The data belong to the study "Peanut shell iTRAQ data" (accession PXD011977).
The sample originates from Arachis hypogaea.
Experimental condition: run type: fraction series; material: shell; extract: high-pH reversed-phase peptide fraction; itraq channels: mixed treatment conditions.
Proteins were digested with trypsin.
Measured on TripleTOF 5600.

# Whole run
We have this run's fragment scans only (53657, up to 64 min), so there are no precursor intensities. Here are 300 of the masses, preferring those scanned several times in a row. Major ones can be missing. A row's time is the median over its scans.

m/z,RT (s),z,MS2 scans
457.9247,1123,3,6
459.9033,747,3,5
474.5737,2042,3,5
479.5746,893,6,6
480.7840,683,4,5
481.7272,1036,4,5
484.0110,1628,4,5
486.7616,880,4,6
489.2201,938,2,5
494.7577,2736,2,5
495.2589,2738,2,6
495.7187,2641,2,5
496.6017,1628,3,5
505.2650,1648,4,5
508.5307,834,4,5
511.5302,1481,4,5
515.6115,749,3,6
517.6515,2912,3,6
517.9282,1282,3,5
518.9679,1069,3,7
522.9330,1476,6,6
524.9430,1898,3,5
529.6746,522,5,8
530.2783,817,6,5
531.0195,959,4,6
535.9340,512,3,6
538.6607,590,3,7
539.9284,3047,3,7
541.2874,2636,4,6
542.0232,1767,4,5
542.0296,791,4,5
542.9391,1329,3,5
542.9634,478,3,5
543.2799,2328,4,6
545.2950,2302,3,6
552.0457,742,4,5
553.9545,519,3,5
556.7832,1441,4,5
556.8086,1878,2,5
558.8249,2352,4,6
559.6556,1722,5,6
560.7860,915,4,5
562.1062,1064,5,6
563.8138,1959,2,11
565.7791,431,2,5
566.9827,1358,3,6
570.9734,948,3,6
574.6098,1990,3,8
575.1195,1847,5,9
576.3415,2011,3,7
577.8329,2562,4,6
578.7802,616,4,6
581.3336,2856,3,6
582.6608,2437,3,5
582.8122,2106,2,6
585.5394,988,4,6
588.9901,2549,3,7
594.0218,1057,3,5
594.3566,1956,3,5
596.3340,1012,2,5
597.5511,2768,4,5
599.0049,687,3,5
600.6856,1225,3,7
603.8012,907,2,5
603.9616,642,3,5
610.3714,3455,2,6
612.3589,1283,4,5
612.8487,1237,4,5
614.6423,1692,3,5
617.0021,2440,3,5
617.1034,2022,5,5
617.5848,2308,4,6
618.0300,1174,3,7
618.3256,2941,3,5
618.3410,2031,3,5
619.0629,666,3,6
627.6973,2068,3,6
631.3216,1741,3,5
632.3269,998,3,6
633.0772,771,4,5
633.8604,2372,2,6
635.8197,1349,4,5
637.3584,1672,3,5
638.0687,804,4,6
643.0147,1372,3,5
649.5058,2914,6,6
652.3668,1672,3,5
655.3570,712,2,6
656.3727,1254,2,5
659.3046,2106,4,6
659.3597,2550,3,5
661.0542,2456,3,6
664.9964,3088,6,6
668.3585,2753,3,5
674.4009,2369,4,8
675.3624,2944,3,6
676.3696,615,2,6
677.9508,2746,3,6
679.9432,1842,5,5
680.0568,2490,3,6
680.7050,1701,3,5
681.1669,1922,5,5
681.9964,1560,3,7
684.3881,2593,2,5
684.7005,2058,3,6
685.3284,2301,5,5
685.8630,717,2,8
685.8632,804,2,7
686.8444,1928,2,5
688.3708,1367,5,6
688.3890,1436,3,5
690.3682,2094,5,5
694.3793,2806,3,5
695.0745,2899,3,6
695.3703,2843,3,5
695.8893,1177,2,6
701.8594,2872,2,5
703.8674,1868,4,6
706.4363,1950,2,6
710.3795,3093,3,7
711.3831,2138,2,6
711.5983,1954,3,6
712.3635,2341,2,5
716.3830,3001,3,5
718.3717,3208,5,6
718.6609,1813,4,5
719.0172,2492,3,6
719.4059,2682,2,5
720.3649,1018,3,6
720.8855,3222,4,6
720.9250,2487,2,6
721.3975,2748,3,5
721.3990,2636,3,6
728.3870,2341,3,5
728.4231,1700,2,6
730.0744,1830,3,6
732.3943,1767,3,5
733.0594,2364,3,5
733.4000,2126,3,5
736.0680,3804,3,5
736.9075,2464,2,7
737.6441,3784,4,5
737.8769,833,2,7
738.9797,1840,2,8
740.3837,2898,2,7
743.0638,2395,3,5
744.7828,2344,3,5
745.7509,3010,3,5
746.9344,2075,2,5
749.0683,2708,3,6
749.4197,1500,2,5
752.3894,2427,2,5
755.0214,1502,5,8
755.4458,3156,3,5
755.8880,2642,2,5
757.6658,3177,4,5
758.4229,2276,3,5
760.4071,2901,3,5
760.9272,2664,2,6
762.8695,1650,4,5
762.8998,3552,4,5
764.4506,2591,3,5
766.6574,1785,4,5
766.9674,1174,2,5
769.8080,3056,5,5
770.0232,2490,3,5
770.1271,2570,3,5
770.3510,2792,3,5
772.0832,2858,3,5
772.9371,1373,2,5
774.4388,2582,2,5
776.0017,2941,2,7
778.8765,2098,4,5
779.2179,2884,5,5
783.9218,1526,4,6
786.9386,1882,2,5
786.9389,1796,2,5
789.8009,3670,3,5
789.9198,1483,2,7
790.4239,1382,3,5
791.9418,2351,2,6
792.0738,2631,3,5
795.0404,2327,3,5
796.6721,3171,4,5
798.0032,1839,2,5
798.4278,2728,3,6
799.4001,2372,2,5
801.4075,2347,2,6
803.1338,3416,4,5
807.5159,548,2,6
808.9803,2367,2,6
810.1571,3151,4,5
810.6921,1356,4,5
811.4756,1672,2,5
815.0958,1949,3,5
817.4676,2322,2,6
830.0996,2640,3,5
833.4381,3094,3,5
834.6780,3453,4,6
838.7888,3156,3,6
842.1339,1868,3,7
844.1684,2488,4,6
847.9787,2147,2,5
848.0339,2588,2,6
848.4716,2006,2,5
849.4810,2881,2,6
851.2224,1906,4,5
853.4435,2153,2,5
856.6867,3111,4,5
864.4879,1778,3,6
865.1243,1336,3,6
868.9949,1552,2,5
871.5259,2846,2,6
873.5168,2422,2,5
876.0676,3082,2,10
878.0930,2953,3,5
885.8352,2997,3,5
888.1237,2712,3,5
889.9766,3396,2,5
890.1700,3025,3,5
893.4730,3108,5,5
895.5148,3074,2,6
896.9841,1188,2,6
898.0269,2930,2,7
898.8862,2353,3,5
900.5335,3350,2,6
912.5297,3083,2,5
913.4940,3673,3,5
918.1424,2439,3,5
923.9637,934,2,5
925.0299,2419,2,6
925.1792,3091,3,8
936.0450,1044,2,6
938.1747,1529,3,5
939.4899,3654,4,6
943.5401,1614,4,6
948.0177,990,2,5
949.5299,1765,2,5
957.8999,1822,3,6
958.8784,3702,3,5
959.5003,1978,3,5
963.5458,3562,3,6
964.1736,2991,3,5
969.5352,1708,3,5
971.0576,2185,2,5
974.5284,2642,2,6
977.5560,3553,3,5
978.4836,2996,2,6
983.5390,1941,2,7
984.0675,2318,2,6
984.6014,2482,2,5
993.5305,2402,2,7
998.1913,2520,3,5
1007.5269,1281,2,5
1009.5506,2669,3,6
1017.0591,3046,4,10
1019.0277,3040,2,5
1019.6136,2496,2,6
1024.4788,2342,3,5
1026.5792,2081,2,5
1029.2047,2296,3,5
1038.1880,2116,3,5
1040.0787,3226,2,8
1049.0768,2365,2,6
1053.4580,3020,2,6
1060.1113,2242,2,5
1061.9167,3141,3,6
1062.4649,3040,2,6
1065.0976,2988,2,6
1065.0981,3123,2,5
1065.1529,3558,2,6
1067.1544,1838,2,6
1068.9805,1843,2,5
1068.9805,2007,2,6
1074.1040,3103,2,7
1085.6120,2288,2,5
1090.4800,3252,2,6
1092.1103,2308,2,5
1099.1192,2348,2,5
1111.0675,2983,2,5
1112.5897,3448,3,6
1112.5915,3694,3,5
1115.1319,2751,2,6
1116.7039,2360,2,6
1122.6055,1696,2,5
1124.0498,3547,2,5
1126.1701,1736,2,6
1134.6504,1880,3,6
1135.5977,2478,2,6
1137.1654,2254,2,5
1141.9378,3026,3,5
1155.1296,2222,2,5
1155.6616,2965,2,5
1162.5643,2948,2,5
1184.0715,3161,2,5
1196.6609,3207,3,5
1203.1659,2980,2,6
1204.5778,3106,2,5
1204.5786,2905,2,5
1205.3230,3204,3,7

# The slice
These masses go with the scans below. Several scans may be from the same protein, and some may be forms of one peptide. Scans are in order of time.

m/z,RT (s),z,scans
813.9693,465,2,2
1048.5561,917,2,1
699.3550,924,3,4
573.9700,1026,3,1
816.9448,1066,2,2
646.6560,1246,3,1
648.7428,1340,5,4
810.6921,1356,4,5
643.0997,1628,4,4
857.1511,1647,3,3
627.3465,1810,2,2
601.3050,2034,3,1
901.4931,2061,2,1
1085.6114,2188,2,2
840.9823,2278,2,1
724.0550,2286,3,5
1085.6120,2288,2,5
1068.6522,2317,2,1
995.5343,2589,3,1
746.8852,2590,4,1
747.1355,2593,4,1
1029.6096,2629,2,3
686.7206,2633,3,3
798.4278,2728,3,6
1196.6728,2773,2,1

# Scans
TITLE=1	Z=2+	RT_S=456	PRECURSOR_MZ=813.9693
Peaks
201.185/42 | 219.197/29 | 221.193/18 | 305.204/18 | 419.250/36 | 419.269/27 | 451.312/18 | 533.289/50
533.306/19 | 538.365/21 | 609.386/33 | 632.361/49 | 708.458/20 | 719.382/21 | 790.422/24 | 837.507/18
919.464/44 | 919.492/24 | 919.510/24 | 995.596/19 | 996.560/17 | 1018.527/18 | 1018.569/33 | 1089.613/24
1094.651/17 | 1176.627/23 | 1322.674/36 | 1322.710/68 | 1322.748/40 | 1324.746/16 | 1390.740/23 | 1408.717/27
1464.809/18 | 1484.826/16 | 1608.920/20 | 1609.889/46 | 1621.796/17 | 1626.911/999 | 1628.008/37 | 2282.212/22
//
Peptide: (itraq8)-NNVSAEVASK(itraq8) (prob. 0.90)
Source protein: Triosephosphate isomerase (Ahy_B06g082725, A0A444YP41)
Matched peaks: b1 = 419.250; y1 = 451.312; b2 = 533.306; y3 = 609.386; b3 = 632.361; y4 = 708.458; b5 = 790.422; y5 = 837.507; b6 = 919.492; y8 = 1094.651; b9 = 1176.627

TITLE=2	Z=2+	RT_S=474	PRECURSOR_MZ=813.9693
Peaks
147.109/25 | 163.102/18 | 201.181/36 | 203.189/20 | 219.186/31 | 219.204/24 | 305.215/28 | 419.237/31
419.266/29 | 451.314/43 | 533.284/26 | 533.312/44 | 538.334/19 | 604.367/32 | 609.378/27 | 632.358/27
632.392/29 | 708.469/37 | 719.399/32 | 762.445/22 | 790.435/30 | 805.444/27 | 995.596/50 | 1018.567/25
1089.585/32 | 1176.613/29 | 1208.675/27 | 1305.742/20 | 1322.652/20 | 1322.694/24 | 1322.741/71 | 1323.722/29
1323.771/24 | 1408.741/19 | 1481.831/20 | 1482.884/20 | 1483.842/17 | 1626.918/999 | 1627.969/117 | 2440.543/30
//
Same precursor as scan 1 and at about the same time. The peaks in common include that scan's b3, b5, b9, y1, y3 and y4.
Peptide: (itraq8)-NNVSAEVASK(itraq8) (prob. 0.99)
Source protein: Triosephosphate isomerase (Ahy_B06g082725, A0A444YP41)
Matched peaks: y1 = 451.314; a3 = 604.367; y3 = 609.378; b3 = 632.358; y4 = 708.469; b4 = 719.399; a5 = 762.445; b5 = 790.435; precursor-NH3++ = 805.444; b7 = 1018.567; b8 = 1089.585; b9 = 1176.613; y9 = 1208.675; precursor = 1626.918

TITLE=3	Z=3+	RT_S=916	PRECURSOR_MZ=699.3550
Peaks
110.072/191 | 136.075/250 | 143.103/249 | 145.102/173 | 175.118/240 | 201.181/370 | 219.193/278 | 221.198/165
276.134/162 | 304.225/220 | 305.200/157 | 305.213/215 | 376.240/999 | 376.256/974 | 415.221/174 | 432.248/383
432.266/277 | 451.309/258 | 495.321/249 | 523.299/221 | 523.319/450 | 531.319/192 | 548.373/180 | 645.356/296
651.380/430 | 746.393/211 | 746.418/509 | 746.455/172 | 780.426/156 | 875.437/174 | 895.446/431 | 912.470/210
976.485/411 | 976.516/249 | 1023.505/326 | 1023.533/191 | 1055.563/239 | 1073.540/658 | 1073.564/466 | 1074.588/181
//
Peptide: (itraq8)-AFQEDQPTETNVGSIR (prob. 0.99)
Source protein: Uncharacterized protein (Ahy_B05g079543, A0A444ZA72)
Matched peaks: y1 = 175.118; internal-FQ = 276.134; tag ion = 305.213; b1 = 376.256; y4 = 432.248; a2 = 495.321; b2 = 523.319; y5 = 531.319; y6 = 645.356; b3 = 651.380; y7 = 746.418; b4 = 780.426; b5 = 895.446; y9 = 976.516; b6 = 1023.505; y10-H2O = 1055.563; y10 = 1073.564

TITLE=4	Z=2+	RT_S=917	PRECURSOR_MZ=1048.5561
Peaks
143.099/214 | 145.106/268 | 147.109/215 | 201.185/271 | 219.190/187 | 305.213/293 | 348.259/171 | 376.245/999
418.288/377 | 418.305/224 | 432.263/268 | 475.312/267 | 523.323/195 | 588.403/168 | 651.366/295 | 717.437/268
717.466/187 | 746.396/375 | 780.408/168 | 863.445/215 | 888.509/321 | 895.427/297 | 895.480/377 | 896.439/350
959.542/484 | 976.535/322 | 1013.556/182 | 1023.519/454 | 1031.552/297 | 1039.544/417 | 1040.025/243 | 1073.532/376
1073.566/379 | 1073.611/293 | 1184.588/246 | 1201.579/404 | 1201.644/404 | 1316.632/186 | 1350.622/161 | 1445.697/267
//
Same neutral mass as scan 3, in a different charge state and at about the same time. Recurring here: that scan's b2, b3, b4, b6 and y10.
Peptide: (itraq8)-AFQEDQPTETNVGSIR (prob. 0.90)
Source protein: Uncharacterized protein (Ahy_B05g079543, A0A444ZA72)
Matched peaks: tag ion = 305.213; a1 = 348.259; b1 = 376.245; y4 = 432.263; b2 = 523.323; b3 = 651.366; b4 = 780.408; b6 = 1023.519; precursor-H2O++ = 1039.544; precursor-NH3++ = 1040.025; y10 = 1073.566; y11-NH3 = 1184.588; y12 = 1316.632; b9 = 1350.622; y13 = 1445.697

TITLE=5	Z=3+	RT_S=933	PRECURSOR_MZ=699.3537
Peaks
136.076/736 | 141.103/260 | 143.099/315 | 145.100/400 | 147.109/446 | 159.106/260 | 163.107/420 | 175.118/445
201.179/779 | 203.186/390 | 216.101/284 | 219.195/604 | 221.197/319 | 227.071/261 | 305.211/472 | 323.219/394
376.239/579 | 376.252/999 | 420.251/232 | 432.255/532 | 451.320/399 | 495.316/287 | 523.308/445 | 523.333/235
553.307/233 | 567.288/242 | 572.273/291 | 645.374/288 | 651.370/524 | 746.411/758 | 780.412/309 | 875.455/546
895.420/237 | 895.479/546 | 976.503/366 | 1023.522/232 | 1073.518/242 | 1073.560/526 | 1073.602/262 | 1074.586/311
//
Same precursor as scan 3 and at about the same time. The peaks in common include that scan's b3, b4, b6, y1, y4, y7, y9 and y10.
Peptide: (itraq8)-AFQEDQPTETNVGSIR (prob. 0.99)
Source protein: Uncharacterized protein (Ahy_B05g079543, A0A444ZA72)
Matched peaks: y1 = 175.118; tag ion = 305.211; b1 = 376.252; y4 = 432.255; a2 = 495.316; y6 = 645.374; b3 = 651.370; y7 = 746.411; b4 = 780.412; y8 = 875.455; y9 = 976.503; b6 = 1023.522; y10 = 1073.560

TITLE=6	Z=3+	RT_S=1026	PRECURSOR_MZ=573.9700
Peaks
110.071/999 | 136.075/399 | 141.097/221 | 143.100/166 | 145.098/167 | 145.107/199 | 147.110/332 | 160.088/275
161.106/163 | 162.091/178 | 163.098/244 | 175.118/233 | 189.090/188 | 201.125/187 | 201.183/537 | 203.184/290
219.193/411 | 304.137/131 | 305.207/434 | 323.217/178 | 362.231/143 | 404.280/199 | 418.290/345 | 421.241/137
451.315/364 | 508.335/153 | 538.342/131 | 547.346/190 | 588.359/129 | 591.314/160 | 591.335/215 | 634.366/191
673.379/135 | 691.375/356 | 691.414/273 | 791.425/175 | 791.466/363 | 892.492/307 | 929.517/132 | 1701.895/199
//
Peptide: (itraq8)-LESGHTSLAMTLR (prob. 0.99)
Source protein: Enhancer of mRNA-decapping protein 4 WD40 repeat region domain-containing protein (Ahy_B01g051986, A0A445ANH3)
Matched peaks: Imm-H = 110.071; y1 = 175.118; b1 = 418.290; b2 = 547.346; y5 = 591.335; b3 = 634.366; b4-H2O = 673.379; y8 = 892.492; b6 = 929.517

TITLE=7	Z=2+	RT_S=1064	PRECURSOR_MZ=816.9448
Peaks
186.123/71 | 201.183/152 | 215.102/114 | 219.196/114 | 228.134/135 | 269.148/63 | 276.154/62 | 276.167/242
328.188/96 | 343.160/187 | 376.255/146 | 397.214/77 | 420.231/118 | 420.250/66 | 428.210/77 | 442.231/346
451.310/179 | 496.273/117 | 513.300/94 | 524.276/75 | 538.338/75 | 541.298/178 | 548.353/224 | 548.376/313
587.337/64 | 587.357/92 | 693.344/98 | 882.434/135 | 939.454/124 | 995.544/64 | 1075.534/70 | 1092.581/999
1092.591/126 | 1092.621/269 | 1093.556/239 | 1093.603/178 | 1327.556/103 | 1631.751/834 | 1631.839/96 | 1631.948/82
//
Peptide: VDLNVPLDDNSK(itraq8) (prob. 0.99)
Source protein: Phosphoglycerate kinase (Ahy_B08g090732, A0A444Y0J8)
Matched peaks: b2 = 215.102; b3 = 328.188; internal-DLN = 343.160; b4 = 442.231; y1 = 451.310; a5 = 513.300; b5-NH3 = 524.276; b5 = 541.298; y5 = 882.434; y6 = 995.544; y7 = 1092.581

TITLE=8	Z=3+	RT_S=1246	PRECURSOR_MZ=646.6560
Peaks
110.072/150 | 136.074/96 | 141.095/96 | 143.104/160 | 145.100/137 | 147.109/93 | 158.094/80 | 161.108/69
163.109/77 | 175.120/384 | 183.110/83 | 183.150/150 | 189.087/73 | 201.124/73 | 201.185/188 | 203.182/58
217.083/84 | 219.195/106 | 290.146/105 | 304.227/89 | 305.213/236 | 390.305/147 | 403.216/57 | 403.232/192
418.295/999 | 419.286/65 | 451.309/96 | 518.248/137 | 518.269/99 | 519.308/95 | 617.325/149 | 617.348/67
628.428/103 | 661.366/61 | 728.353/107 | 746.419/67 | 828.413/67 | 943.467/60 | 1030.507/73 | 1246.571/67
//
Peptide: (itraq8)-IPLSESDM(ox)QVDLDR (prob. 0.99)
Source protein: Chorismate synthase (Ahy_A09g041490, A0A445BCY7)
Matched peaks: y1-NH3 = 158.094; y1 = 175.120; internal-SE-CO = 189.087; internal-LS = 201.124; internal-SE = 217.083; y2 = 290.146; tag ion = 305.213; a1 = 390.305; y3 = 403.232; b1 = 418.295; y4 = 518.248; y5 = 617.325; b3 = 628.428; y6-NH3 = 728.353

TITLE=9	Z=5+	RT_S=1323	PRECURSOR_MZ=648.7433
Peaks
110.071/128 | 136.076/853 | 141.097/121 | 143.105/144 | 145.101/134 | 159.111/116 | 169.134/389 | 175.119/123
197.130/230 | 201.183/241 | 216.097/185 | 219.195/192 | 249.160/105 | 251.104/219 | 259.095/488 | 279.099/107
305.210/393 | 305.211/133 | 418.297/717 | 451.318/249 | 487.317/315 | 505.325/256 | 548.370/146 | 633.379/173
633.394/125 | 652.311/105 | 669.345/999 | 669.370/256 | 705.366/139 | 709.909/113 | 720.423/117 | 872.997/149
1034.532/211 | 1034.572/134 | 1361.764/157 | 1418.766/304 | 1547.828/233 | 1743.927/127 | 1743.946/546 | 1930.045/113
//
Peptide: (itraq8)-LSQSQADYISVPVEGPYK(itraq8)PPHYR (prob. 0.99)
Source protein: Adenosylhomocysteinase (Ahy_B03g061767, A0A444ZRU7)
Matched peaks: Imm-H = 110.071; Imm-Y = 136.076; internal-VP-CO = 169.134; y1 = 175.119; internal-VP = 197.130; internal-SQ = 216.097; internal-DY-CO = 251.104; internal-DY = 279.099; tag ion = 305.211; b1 = 418.297; b2-H2O = 487.317; b2 = 505.325; b3 = 633.394; y5-NH3 = 652.311; y5 = 669.345; y9++ = 709.909; b4 = 720.423; b7 = 1034.532; y8 = 1361.764; y9 = 1418.766; y10 = 1547.828; y12 = 1743.946; y14 = 1930.045

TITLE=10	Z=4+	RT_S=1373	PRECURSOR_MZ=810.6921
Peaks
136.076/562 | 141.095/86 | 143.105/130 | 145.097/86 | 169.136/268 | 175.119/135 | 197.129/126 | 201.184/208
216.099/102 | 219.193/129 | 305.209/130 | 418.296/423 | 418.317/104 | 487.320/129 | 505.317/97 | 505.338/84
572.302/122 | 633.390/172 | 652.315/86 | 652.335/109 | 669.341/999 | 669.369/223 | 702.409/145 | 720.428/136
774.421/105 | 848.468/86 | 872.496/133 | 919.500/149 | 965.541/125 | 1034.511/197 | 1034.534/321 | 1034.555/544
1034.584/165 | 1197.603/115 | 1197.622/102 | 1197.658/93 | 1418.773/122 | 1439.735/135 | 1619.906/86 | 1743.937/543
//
The same neutral mass as scan 9, at another charge. Shared peaks include scan 9's b2, b3, b4, b7, y1, y5, y9 and y12.
Peptide: (itraq8)-LSQSQADYISVPVEGPYK(itraq8)PPHYR (prob. 0.99)
Source protein: Adenosylhomocysteinase (Ahy_B03g061767, A0A444ZRU7)
Matched peaks: Imm-Y = 136.076; y1 = 175.119; internal-VP = 197.129; internal-SQ = 216.099; b1 = 418.296; b2-H2O = 487.320; b2 = 505.338; y4 = 572.302; b3 = 633.390; y5-NH3 = 652.315; y5 = 669.341; b4-H2O = 702.409; b4 = 720.428; y10++ = 774.421; b5 = 848.468; b6 = 919.500; y14++ = 965.541; b7 = 1034.534; b8 = 1197.603; y9 = 1418.773; y12 = 1743.937

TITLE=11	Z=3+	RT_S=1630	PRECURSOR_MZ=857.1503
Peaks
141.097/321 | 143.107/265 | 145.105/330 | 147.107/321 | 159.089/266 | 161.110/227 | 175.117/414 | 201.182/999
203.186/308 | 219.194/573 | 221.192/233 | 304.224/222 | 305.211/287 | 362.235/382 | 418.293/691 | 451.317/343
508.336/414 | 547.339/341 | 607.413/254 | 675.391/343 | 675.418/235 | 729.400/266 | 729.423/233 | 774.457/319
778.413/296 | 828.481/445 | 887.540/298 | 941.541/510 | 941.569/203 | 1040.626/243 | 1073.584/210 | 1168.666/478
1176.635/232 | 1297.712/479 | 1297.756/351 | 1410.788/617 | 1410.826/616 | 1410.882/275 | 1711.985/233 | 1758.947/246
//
Peptide: (itraq8)-GSITDRIEISAQNSWVGK(itraq8) (prob. 0.90)
Source protein: Triosephosphate isomerase (Ahy_B06g082725, A0A444YP41)
Matched peaks: Imm-W = 159.089; tag ion = 305.211; b1 = 362.235; y1 = 451.317; y2 = 508.336; y3 = 607.413; b5 = 778.413; b8 = 1176.635; b14-H2O = 1758.947
Another precursor seems to contribute: (itraq8)-IEQVIVGQAAVQR [z=2] - y1 = 175.117; b2 = 547.339; b3 = 675.391; y7 = 729.400; b4 = 774.457; b5 = 887.540; y12 = 1297.712

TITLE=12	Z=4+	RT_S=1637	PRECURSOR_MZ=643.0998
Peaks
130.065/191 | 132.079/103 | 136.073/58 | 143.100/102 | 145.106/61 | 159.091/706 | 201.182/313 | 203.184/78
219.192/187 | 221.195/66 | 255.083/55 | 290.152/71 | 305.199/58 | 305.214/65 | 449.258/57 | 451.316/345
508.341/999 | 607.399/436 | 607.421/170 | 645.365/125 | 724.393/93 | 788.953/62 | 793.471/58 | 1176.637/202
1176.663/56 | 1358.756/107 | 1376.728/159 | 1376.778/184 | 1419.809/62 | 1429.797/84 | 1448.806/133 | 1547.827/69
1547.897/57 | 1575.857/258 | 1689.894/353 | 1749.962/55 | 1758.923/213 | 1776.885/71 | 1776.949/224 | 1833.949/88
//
The same neutral mass as scan 11, in a different charge state and at about the same time. Recurring here: scan 11's y1, y2 and y3.
Peptide: (itraq8)-GSITDRIEISAQNSWVGK(itraq8) (prob. 0.99)
Source protein: Triosephosphate isomerase (Ahy_B06g082725, A0A444YP41)
Matched peaks: Imm-W = 159.091; tag ion = 305.214; b2 = 449.258; y1 = 451.316; y2 = 508.341; y3 = 607.399; b9++ = 645.365; b11++ = 724.393; y8-NH3 = 1176.637; b8 = 1176.663; b10-H2O = 1358.756; y10-NH3 = 1376.728; b10 = 1376.778; b11-H2O = 1429.797; b12 = 1575.857; b13 = 1689.894; b14-H2O = 1758.923; b14 = 1776.949

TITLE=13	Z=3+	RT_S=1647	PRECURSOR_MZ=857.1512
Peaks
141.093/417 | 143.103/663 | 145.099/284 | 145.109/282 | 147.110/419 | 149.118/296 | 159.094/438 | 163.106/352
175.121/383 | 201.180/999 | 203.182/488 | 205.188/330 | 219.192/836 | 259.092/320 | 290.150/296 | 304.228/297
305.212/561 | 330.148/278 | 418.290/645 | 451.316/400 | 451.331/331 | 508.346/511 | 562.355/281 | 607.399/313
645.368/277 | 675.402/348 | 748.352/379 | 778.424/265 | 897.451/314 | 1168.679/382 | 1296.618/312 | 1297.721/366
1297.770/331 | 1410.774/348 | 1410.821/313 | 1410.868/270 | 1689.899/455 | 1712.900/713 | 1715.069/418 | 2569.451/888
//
Same precursor as scan 11 and at about the same time. Recurring here: scan 11's b5, y1, y2 and y3.
Peptide: (itraq8)-GSITDRIEISAQNSWVGK(itraq8) (prob. 0.90)
Source protein: Triosephosphate isomerase (Ahy_B06g082725, A0A444YP41)
Matched peaks: Imm-W = 159.094; tag ion = 305.212; y1 = 451.316; y2 = 508.346; b3 = 562.355; y3 = 607.399; b9++ = 645.368; b5 = 778.424; b13 = 1689.899

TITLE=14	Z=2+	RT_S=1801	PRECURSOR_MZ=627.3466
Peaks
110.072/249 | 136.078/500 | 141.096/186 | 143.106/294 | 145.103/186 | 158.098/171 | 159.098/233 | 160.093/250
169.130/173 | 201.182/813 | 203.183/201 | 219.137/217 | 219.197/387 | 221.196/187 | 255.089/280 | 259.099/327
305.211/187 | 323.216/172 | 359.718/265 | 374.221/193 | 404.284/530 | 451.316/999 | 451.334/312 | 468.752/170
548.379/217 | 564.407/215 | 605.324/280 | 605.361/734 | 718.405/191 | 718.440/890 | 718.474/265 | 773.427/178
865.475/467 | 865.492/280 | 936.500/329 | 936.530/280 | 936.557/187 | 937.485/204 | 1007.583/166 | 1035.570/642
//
Peptide: (itraq8)-VSNIM(ox)AVLS (prob. 0.99)
Source protein: a variant or close relative of 20 kDa chaperonin, chloroplastic (Ahy_B03g065281, A0A445A189)
Matched peaks: y2 = 219.137; tag ion = 305.211; b1 = 404.284; b3 = 605.361; b4 = 718.440; b5 = 865.475; b6 = 936.500; a7 = 1007.583; b7 = 1035.570

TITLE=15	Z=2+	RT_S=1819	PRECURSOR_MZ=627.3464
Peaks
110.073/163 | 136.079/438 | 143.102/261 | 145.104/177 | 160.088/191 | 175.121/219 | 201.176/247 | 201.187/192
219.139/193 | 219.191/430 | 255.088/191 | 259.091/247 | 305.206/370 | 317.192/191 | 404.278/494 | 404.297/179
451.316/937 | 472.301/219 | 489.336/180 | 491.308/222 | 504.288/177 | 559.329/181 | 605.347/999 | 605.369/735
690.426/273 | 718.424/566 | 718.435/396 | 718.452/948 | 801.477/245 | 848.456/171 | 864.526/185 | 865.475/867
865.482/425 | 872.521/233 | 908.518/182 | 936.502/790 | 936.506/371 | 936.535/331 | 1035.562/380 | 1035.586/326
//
The same precursor as scan 14 and at about the same time. The peaks in common include scan 14's b1, b3, b4, b5, b6 and b7.
Peptide: (itraq8)-VSNIM(ox)AVLS (prob. 0.99)
Source protein: a variant or close relative of 20 kDa chaperonin, chloroplastic (Ahy_B03g065281, A0A445A189)
Matched peaks: b1 = 404.278; b2 = 491.308; b3 = 605.347; b4 = 718.435; b5-NH3 = 848.456; b5 = 865.475; b6 = 936.506; b7 = 1035.586

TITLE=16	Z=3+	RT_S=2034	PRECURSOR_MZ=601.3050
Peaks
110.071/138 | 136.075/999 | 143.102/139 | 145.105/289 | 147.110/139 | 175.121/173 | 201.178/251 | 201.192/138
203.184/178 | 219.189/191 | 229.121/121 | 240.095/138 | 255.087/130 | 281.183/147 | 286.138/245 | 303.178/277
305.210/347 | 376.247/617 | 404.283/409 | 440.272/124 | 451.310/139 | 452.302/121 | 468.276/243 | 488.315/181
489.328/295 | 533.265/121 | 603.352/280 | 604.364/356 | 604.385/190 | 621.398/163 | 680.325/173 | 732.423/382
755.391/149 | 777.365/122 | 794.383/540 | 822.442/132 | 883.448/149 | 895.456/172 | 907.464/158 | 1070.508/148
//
Peptide: (itraq8)-ALDQYINFTEQR (prob. 0.99)
Source protein: SMC hinge domain-containing protein (Ahy_A07g031603, A0A445C4E2)
Matched peaks: Imm-Y = 136.075; y1 = 175.121; y2 = 303.178; tag ion = 305.210; b1 = 376.247; b2 = 489.328; y4 = 533.265; b3 = 604.364; y5 = 680.325; b4 = 732.423; y6-NH3 = 777.365; y6 = 794.383; y7 = 907.464; y8 = 1070.508

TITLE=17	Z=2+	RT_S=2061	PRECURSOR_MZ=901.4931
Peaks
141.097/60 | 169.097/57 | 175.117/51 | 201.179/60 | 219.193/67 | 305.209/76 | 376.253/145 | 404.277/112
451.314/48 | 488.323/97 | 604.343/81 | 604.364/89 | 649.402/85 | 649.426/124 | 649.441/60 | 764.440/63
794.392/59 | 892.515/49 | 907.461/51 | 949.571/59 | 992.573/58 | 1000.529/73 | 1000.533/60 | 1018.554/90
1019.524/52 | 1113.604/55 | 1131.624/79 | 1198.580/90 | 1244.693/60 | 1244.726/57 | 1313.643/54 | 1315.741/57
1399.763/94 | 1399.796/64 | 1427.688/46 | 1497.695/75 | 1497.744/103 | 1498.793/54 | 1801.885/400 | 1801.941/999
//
The same neutral mass as scan 16, at another charge and at about the same time. Shared peaks include scan 16's b1, b3, y1, y6 and y7.
Peptide: (itraq8)-ALDQYINFTEQR (prob. 0.90)
Source protein: SMC hinge domain-containing protein (Ahy_A07g031603, A0A445C4E2)
Matched peaks: y1 = 175.117; b1 = 376.253; b3 = 604.364; y6 = 794.392; y7 = 907.461; y9 = 1198.580; precursor = 1801.941

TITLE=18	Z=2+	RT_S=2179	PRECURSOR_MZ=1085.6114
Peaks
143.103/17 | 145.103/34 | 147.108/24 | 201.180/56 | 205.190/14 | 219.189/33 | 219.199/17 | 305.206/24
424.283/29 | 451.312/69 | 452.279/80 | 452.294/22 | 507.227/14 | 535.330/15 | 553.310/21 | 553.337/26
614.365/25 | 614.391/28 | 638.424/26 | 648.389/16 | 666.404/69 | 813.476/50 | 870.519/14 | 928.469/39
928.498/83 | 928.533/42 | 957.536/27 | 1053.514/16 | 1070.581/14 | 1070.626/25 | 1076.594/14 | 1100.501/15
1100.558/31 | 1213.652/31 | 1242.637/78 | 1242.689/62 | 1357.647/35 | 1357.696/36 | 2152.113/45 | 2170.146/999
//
Peptide: (itraq8)-FTLFDGDISQQYK(itraq8) (prob. 0.99)
Source protein: Bet v I/Major latex protein domain-containing protein (Ahy_B08g090121, A0A444XZI9)
Matched peaks: a1 = 424.283; y1 = 451.312; b1 = 452.279; b2 = 553.337; y2 = 614.391; a3 = 638.424; b3-H2O = 648.389; b3 = 666.404; b4 = 813.476; b5 = 928.498; y5 = 957.536; y6 = 1070.626; precursor-H2O++ = 1076.594; b7 = 1100.558; b8 = 1213.652; y9 = 1357.696

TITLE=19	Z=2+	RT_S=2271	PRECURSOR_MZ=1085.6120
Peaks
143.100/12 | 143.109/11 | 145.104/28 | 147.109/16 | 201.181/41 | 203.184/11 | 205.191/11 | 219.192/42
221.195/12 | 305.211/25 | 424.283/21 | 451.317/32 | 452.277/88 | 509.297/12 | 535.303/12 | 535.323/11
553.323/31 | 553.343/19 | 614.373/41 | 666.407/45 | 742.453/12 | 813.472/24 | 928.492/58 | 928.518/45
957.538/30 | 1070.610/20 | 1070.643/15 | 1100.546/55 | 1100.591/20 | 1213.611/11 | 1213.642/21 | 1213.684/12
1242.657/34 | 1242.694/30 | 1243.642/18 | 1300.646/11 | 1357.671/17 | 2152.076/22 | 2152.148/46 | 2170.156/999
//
Same precursor as scan 18, but 2 min later. Shared peaks include that scan's b4, b5, b7, b8, y1, y5, y6 and y9.
Peptide: (itraq8)-FTLFDGDISQQYK(itraq8) (prob. 0.99)
Source protein: Bet v I/Major latex protein domain-containing protein (Ahy_B08g090121, A0A444XZI9)
Matched peaks: tag ion = 305.211; a1 = 424.283; y1 = 451.317; b1 = 452.277; b2-H2O = 535.323; b2 = 553.323; y2 = 614.373; b3 = 666.407; y3 = 742.453; b4 = 813.472; b5 = 928.518; y5 = 957.538; y6 = 1070.610; b7 = 1100.546; b8 = 1213.642; y8 = 1242.657; b9 = 1300.646; y9 = 1357.671; precursor = 2170.156

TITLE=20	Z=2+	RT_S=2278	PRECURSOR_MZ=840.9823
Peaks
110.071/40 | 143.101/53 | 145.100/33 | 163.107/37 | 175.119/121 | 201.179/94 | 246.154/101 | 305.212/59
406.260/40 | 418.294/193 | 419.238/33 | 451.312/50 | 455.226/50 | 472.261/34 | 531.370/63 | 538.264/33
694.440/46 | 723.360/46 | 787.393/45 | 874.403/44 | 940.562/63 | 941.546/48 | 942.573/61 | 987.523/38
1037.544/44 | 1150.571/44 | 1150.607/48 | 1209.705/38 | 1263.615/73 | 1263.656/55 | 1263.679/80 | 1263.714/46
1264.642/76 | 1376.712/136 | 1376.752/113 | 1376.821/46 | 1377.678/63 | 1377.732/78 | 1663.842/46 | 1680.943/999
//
Peptide: (itraq8)-LLYLSSEVPEAR (prob. 0.99)
Source protein: F-box domain-containing protein (Ahy_B03g067764, A0A445A7P5)
Matched peaks: y1 = 175.119; y2 = 246.154; tag ion = 305.212; b1 = 418.294; y4-NH3 = 455.226; y4 = 472.261; b3 = 694.440; y7 = 787.393; y9 = 987.523; y10 = 1150.571; b8 = 1209.705; y11 = 1263.656; precursor = 1680.943

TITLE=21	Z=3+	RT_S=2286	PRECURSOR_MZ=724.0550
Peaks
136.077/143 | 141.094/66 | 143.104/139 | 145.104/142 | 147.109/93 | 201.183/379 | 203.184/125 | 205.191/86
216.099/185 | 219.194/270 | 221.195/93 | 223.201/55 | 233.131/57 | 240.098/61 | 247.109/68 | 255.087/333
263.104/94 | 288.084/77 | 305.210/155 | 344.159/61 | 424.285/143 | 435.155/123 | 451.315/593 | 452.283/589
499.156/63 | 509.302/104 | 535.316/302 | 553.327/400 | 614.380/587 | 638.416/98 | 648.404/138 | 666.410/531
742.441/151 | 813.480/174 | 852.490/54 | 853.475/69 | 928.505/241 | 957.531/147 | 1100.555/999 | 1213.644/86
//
Same neutral mass as scan 18, in a different charge state, but 2 min later. Recurring here: scan 18's b3, b4, b5, b7, b8, y1, y2 and y5.
Peptide: (itraq8)-FTLFDGDISQQYK(itraq8) (prob. 0.99)
Source protein: Bet v I/Major latex protein domain-containing protein (Ahy_B08g090121, A0A444XZI9)
Matched peaks: Imm-Y = 136.077; internal-SQ = 216.099; internal-FD = 263.104; internal-DGD = 288.084; tag ion = 305.210; a1 = 424.285; y1 = 451.315; b1 = 452.283; b2-H2O = 535.316; b2 = 553.327; y2 = 614.380; a3 = 638.416; b3-H2O = 648.404; b3 = 666.410; y3 = 742.441; b4 = 813.480; y4-H2O = 852.490; y4-NH3 = 853.475; b5 = 928.505; y5 = 957.531; b7 = 1100.555; b8 = 1213.644

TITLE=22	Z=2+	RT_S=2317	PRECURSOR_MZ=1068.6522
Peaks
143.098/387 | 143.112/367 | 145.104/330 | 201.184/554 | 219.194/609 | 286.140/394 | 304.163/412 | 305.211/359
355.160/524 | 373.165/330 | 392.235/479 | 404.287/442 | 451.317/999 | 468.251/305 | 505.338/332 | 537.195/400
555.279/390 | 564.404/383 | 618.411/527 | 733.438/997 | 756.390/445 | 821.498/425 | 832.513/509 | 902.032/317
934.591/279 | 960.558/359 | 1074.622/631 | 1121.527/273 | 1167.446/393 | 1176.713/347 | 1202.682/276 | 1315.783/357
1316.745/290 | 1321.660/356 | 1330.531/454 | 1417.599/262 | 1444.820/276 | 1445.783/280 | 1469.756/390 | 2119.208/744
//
Peptide: (itraq8)-SLLDVQNQIEQLK(itraq8) (prob. 0.99)
Source protein: SMC hinge domain-containing protein (Ahy_A07g031603, A0A445C4E2)
Matched peaks: tag ion = 305.211; y1 = 451.317; b2 = 505.338; y2 = 564.404; b3 = 618.411; b4 = 733.438; y4 = 821.498; b5 = 832.513; y5 = 934.591; b6 = 960.558; b7 = 1074.622; b8 = 1202.682; b10 = 1444.820

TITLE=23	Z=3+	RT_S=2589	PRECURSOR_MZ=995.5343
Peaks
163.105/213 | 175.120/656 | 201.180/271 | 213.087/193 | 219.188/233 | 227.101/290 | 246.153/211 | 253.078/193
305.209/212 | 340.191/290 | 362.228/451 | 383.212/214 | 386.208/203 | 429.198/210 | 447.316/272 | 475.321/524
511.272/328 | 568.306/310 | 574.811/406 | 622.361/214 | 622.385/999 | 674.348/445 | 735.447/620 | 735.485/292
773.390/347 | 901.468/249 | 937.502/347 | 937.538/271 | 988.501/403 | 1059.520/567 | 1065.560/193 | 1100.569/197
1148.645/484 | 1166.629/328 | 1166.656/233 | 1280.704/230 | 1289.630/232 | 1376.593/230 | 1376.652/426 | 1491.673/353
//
Peptide: (itraq8)-GLFISDQTLLTDSETASQVYQHAR (prob. 0.99)
Source protein: Peroxidase (Ahy_A10g048904, A0A445B678)
Matched peaks: y1 = 175.120; y2 = 246.153; tag ion = 305.209; b1 = 362.228; y3 = 383.212; a2 = 447.316; b2 = 475.321; y4 = 511.272; b3 = 622.385; y5 = 674.348; b4 = 735.485; y6 = 773.390; y7 = 901.468; b6 = 937.538; y8 = 988.501; y9 = 1059.520; b8-H2O = 1148.645; b8 = 1166.629; y11 = 1289.630; y12 = 1376.652; y13 = 1491.673

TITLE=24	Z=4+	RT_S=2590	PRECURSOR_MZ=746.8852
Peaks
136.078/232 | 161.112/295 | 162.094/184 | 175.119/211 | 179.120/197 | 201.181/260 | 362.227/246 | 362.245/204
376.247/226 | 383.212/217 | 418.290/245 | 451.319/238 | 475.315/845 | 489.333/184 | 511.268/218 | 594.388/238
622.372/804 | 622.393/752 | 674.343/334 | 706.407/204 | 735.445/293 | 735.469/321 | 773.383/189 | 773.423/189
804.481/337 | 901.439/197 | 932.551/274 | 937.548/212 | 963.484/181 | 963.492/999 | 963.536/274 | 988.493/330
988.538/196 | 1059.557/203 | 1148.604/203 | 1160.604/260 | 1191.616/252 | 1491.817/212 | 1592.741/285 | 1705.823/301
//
Same neutral mass as scan 23, at another charge and at about the same time. The peaks in common include that scan's b3, b4, b6, y1, y3, y4, y5 and y8.
Peptide: (itraq8)-GLFISDQTLLTDSETASQVYQHAR (prob. 0.99)
Source protein: Peroxidase (Ahy_A10g048904, A0A445B678)
Matched peaks: Imm-Y = 136.078; y1 = 175.119; b1 = 362.227; y3 = 383.212; b2 = 475.315; y4 = 511.268; a3 = 594.388; b3 = 622.393; y5 = 674.343; b4 = 735.469; b5-H2O = 804.481; y16-NH3++ = 901.439; b6 = 937.548; y8 = 988.493; b8-H2O = 1148.604; y10 = 1160.604; y14 = 1592.741; y15 = 1705.823

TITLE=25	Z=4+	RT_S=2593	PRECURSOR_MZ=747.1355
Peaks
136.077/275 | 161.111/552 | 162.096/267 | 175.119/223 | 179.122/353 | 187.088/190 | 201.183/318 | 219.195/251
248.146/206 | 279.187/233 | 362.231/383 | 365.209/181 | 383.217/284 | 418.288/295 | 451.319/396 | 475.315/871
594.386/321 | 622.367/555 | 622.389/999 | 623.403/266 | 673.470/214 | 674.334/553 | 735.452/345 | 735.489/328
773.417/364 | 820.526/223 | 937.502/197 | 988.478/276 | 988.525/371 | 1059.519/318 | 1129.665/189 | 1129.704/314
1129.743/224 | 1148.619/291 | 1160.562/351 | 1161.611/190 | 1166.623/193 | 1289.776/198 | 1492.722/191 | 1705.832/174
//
Peptide: (itraq8)-GLFISDQTLLTDSETASQVYQHAR via the M+1 peak (prob. 0.99)
Source protein: Peroxidase (Ahy_A10g048904, A0A445B678)
Matched peaks: Imm-Y = 136.077; y1 = 175.119; b1 = 362.231; y3 = 383.217; b2 = 475.315; a3 = 594.386; b3 = 622.389; y5 = 674.334; b4 = 735.452; y6 = 773.417; y8 = 988.478; y9 = 1059.519; b8-H2O = 1148.619; y10 = 1160.562; b8 = 1166.623; y15 = 1705.832

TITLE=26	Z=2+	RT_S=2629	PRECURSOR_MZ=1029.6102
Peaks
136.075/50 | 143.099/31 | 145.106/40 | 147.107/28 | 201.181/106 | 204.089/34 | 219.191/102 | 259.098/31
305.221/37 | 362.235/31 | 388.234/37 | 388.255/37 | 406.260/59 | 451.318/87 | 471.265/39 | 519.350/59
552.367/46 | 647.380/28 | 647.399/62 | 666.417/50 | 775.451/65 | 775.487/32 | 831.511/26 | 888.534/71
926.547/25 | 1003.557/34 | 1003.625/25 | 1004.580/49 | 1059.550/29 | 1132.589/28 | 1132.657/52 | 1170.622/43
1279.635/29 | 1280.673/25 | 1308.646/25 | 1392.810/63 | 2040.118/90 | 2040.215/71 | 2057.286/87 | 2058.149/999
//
Peptide: (itraq8)-TLQQIDEFLNTK(itraq8) (prob. 0.99)
Source protein: Rhodanese domain-containing protein (Ahy_A06g027654, A0A445CPC8)
Matched peaks: b1 = 406.260; y1 = 451.318; b2 = 519.350; y2 = 552.367; b3 = 647.399; y3 = 666.417; b4 = 775.451; b5 = 888.534; y5 = 926.547; b6 = 1003.557; b7 = 1132.589; y7 = 1170.622; precursor = 2058.149

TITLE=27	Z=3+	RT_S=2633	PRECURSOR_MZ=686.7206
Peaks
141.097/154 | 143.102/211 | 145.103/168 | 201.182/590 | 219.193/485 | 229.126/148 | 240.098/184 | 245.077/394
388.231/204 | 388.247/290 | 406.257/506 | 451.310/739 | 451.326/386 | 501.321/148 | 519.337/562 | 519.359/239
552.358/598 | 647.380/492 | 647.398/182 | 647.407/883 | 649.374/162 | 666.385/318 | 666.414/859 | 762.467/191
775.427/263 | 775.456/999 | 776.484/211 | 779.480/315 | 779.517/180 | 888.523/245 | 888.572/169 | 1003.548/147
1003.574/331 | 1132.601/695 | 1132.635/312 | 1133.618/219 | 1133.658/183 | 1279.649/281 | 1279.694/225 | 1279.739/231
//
Same neutral mass as scan 26, in a different charge state and at about the same time. Shared peaks include that scan's b3, b4, b5, b6, b7, y1, y2 and y3.
Peptide: (itraq8)-TLQQIDEFLNTK(itraq8) (prob. 0.99)
Source protein: Rhodanese domain-containing protein (Ahy_A06g027654, A0A445CPC8)
Matched peaks: b1 = 406.257; y1 = 451.310; b2-H2O = 501.321; b2 = 519.337; y2 = 552.358; b3 = 647.407; y3-NH3 = 649.374; y3 = 666.414; y4-NH3 = 762.467; b4 = 775.456; y4 = 779.480; b5 = 888.523; b6 = 1003.574; b7 = 1132.601; b8 = 1279.694

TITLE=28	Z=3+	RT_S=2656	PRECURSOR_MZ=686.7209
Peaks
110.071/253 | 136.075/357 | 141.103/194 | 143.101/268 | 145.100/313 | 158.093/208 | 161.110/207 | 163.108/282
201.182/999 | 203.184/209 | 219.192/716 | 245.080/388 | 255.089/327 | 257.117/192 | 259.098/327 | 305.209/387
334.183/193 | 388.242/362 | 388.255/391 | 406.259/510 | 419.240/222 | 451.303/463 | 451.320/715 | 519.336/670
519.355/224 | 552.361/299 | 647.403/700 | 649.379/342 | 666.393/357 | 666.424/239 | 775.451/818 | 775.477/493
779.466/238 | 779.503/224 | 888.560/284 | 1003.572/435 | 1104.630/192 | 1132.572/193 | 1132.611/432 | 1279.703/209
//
The same precursor as scan 27 and at about the same time. The peaks in common include scan 27's b2, b3, b4, b6, b7, b8, y1 and y2.
Peptide: (itraq8)-TLQQIDEFLNTK(itraq8) (prob. 0.99)
Source protein: Rhodanese domain-containing protein (Ahy_A06g027654, A0A445CPC8)
Matched peaks: b1 = 406.259; y1 = 451.320; b2 = 519.336; y2 = 552.361; b3 = 647.403; y3-NH3 = 649.379; b4 = 775.451; y4 = 779.503; b5 = 888.560; b6 = 1003.572; b7 = 1132.611; b8 = 1279.703

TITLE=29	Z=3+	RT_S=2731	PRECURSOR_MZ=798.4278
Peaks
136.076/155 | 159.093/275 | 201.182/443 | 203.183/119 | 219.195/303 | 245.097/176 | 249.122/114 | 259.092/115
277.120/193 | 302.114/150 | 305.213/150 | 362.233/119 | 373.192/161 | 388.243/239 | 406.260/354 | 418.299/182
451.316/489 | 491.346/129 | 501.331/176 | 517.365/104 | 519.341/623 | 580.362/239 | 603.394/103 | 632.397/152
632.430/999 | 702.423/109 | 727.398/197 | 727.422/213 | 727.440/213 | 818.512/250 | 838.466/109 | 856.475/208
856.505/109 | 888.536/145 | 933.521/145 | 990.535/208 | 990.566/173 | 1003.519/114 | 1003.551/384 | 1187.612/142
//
Peptide: (itraq8)-TIIWN(deam)GPM(ox)GVFEFEK(itraq8) (prob. 0.98)
Source protein: Phosphoglycerate kinase (Ahy_B08g090732, A0A444Y0J8)
Matched peaks: Imm-W = 159.093; internal-PM(ox) = 245.097; internal-FE-CO = 249.122; internal-FE = 277.120; internal-WN(deam) = 302.114; tag ion = 305.213; b1 = 406.260; y1 = 451.316; a2 = 491.346; b2-H2O = 501.331; b2 = 519.341; y2 = 580.362; b3 = 632.430; y3 = 727.422; b4 = 818.512; y4-H2O = 838.466; y4 = 856.475; b5 = 933.521; b6 = 990.566; y5 = 1003.551

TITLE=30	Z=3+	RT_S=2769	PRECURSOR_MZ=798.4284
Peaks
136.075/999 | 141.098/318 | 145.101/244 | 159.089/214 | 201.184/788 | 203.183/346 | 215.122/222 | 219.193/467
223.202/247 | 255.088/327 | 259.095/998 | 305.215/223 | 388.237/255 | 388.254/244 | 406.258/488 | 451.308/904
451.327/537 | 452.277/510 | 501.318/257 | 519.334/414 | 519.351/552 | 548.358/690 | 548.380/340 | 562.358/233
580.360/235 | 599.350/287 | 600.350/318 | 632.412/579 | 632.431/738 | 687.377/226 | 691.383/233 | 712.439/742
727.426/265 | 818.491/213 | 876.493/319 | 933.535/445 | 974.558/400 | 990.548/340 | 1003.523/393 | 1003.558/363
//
Same precursor as scan 29. Shared peaks include that scan's b1, b2, b3, b5, b6, y1, y2 and y3.
Peptide: (itraq8)-TIIWN(deam)GPM(ox)GVFEFEK(itraq8) (prob. 0.98)
Source protein: Phosphoglycerate kinase (Ahy_B08g090732, A0A444Y0J8)
Matched peaks: tag ion = 305.215; b1 = 406.258; y1 = 451.327; b2 = 519.351; y2-H2O = 562.358; y2 = 580.360; b3 = 632.431; y3 = 727.426; b5 = 933.535; b6 = 990.548; y5 = 1003.523

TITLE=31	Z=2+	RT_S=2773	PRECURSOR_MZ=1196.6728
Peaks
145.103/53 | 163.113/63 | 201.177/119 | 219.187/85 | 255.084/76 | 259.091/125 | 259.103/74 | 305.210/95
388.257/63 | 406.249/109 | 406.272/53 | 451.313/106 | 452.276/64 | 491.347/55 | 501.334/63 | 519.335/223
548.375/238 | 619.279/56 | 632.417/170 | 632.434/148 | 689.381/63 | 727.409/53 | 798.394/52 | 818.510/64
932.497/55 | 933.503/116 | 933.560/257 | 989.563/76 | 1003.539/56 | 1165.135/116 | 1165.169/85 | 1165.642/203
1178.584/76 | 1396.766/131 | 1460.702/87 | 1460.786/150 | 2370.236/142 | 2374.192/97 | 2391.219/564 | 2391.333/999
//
Relative to scan 29, the neutral mass is about 0.93 Da lighter. Shared peaks include that scan's b2, b3, b4, y1 and y5.
Peptide: (itraq8)-TIIWNGPM(ox)GVFEFEK(itraq8) (prob. 0.90)
Source protein: Phosphoglycerate kinase (Ahy_B08g090732, A0A444Y0J8)
Matched peaks: tag ion = 305.210; y1 = 451.313; a2 = 491.347; b2-H2O = 501.334; b2 = 519.335; b3 = 632.434; b4 = 818.510; b6 = 989.563; y5 = 1003.539

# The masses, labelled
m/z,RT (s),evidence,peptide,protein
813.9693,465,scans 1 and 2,(itraq8)-NNVSAEVASK(itraq8),Triosephosphate isomerase (A0A444YP41)
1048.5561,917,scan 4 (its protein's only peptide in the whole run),(itraq8)-AFQEDQPTETNVGSIR,Uncharacterized protein (A0A444ZA72) (rests on one peptide)
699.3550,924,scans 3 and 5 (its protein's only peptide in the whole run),(itraq8)-AFQEDQPTETNVGSIR,Uncharacterized protein (A0A444ZA72) (rests on one peptide)
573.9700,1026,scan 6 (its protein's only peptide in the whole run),(itraq8)-LESGHTSLAMTLR,Enhancer of mRNA-decapping protein 4 WD40 repeat region domain-containing protein (A0A445ANH3) (rests on one peptide)
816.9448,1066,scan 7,VDLNVPLDDNSK(itraq8),Phosphoglycerate kinase (A0A444Y0J8)
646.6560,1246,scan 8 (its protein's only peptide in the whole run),(itraq8)-IPLSESDM(ox)QVDLDR,Chorismate synthase (A0A445BCY7) (rests on one peptide)
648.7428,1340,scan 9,(itraq8)-LSQSQADYISVPVEGPYK(itraq8)PPHYR,Adenosylhomocysteinase (A0A444ZRU7)
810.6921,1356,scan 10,(itraq8)-LSQSQADYISVPVEGPYK(itraq8)PPHYR,Adenosylhomocysteinase (A0A444ZRU7)
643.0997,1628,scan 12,(itraq8)-GSITDRIEISAQNSWVGK(itraq8),Triosephosphate isomerase (A0A444YP41)
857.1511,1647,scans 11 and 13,(itraq8)-GSITDRIEISAQNSWVGK(itraq8),Triosephosphate isomerase (A0A444YP41)
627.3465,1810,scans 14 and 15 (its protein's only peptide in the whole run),(itraq8)-VSNIM(ox)AVLS,"a variant or close relative of 20 kDa chaperonin, chloroplastic (A0A445A189) (rests on one peptide)"
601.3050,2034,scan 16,(itraq8)-ALDQYINFTEQR,SMC hinge domain-containing protein (A0A445C4E2)
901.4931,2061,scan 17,(itraq8)-ALDQYINFTEQR,SMC hinge domain-containing protein (A0A445C4E2)
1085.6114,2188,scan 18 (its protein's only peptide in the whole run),(itraq8)-FTLFDGDISQQYK(itraq8),Bet v I/Major latex protein domain-containing protein (A0A444XZI9) (rests on one peptide)
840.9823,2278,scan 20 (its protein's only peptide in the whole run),(itraq8)-LLYLSSEVPEAR,F-box domain-containing protein (A0A445A7P5) (rests on one peptide)
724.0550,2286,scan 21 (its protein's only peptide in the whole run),(itraq8)-FTLFDGDISQQYK(itraq8),Bet v I/Major latex protein domain-containing protein (A0A444XZI9) (rests on one peptide)
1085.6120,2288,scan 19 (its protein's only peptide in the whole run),(itraq8)-FTLFDGDISQQYK(itraq8),Bet v I/Major latex protein domain-containing protein (A0A444XZI9) (rests on one peptide)
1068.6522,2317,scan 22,(itraq8)-SLLDVQNQIEQLK(itraq8),SMC hinge domain-containing protein (A0A445C4E2)
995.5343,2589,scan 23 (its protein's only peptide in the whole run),(itraq8)-GLFISDQTLLTDSETASQVYQHAR,Peroxidase (A0A445B678) (rests on one peptide)
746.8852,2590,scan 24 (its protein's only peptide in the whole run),(itraq8)-GLFISDQTLLTDSETASQVYQHAR,Peroxidase (A0A445B678) (rests on one peptide)
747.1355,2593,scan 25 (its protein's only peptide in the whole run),(itraq8)-GLFISDQTLLTDSETASQVYQHAR via the M+1 peak,Peroxidase (A0A445B678) (rests on one peptide)
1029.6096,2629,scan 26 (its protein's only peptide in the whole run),(itraq8)-TLQQIDEFLNTK(itraq8),Rhodanese domain-containing protein (A0A445CPC8) (rests on one peptide)
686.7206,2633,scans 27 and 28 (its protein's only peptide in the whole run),(itraq8)-TLQQIDEFLNTK(itraq8),Rhodanese domain-containing protein (A0A445CPC8) (rests on one peptide)
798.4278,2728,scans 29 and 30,(itraq8)-TIIWN(deam)GPM(ox)GVFEFEK(itraq8),Phosphoglycerate kinase (A0A444Y0J8)
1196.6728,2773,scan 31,(itraq8)-TIIWNGPM(ox)GVFEFEK(itraq8),Phosphoglycerate kinase (A0A444Y0J8)

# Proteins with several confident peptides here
- Scans 1, 2, 11, 12 and 13: 2 peptides of Triosephosphate isomerase (Ahy_B06g082725, A0A444YP41). These scans cover residues 115-132 and 275-284 of its 336 residues.
- Scans 7, 29, 30 and 31: 2 peptides of Phosphoglycerate kinase (Ahy_B08g090732, A0A444Y0J8). These scans cover residues 24-35 and 344-358 of its 428 residues.
- Scans 16, 17 and 22: 2 peptides of SMC hinge domain-containing protein (Ahy_A07g031603, A0A445C4E2). These scans cover residues 510-522 and 737-748 of its 852 residues.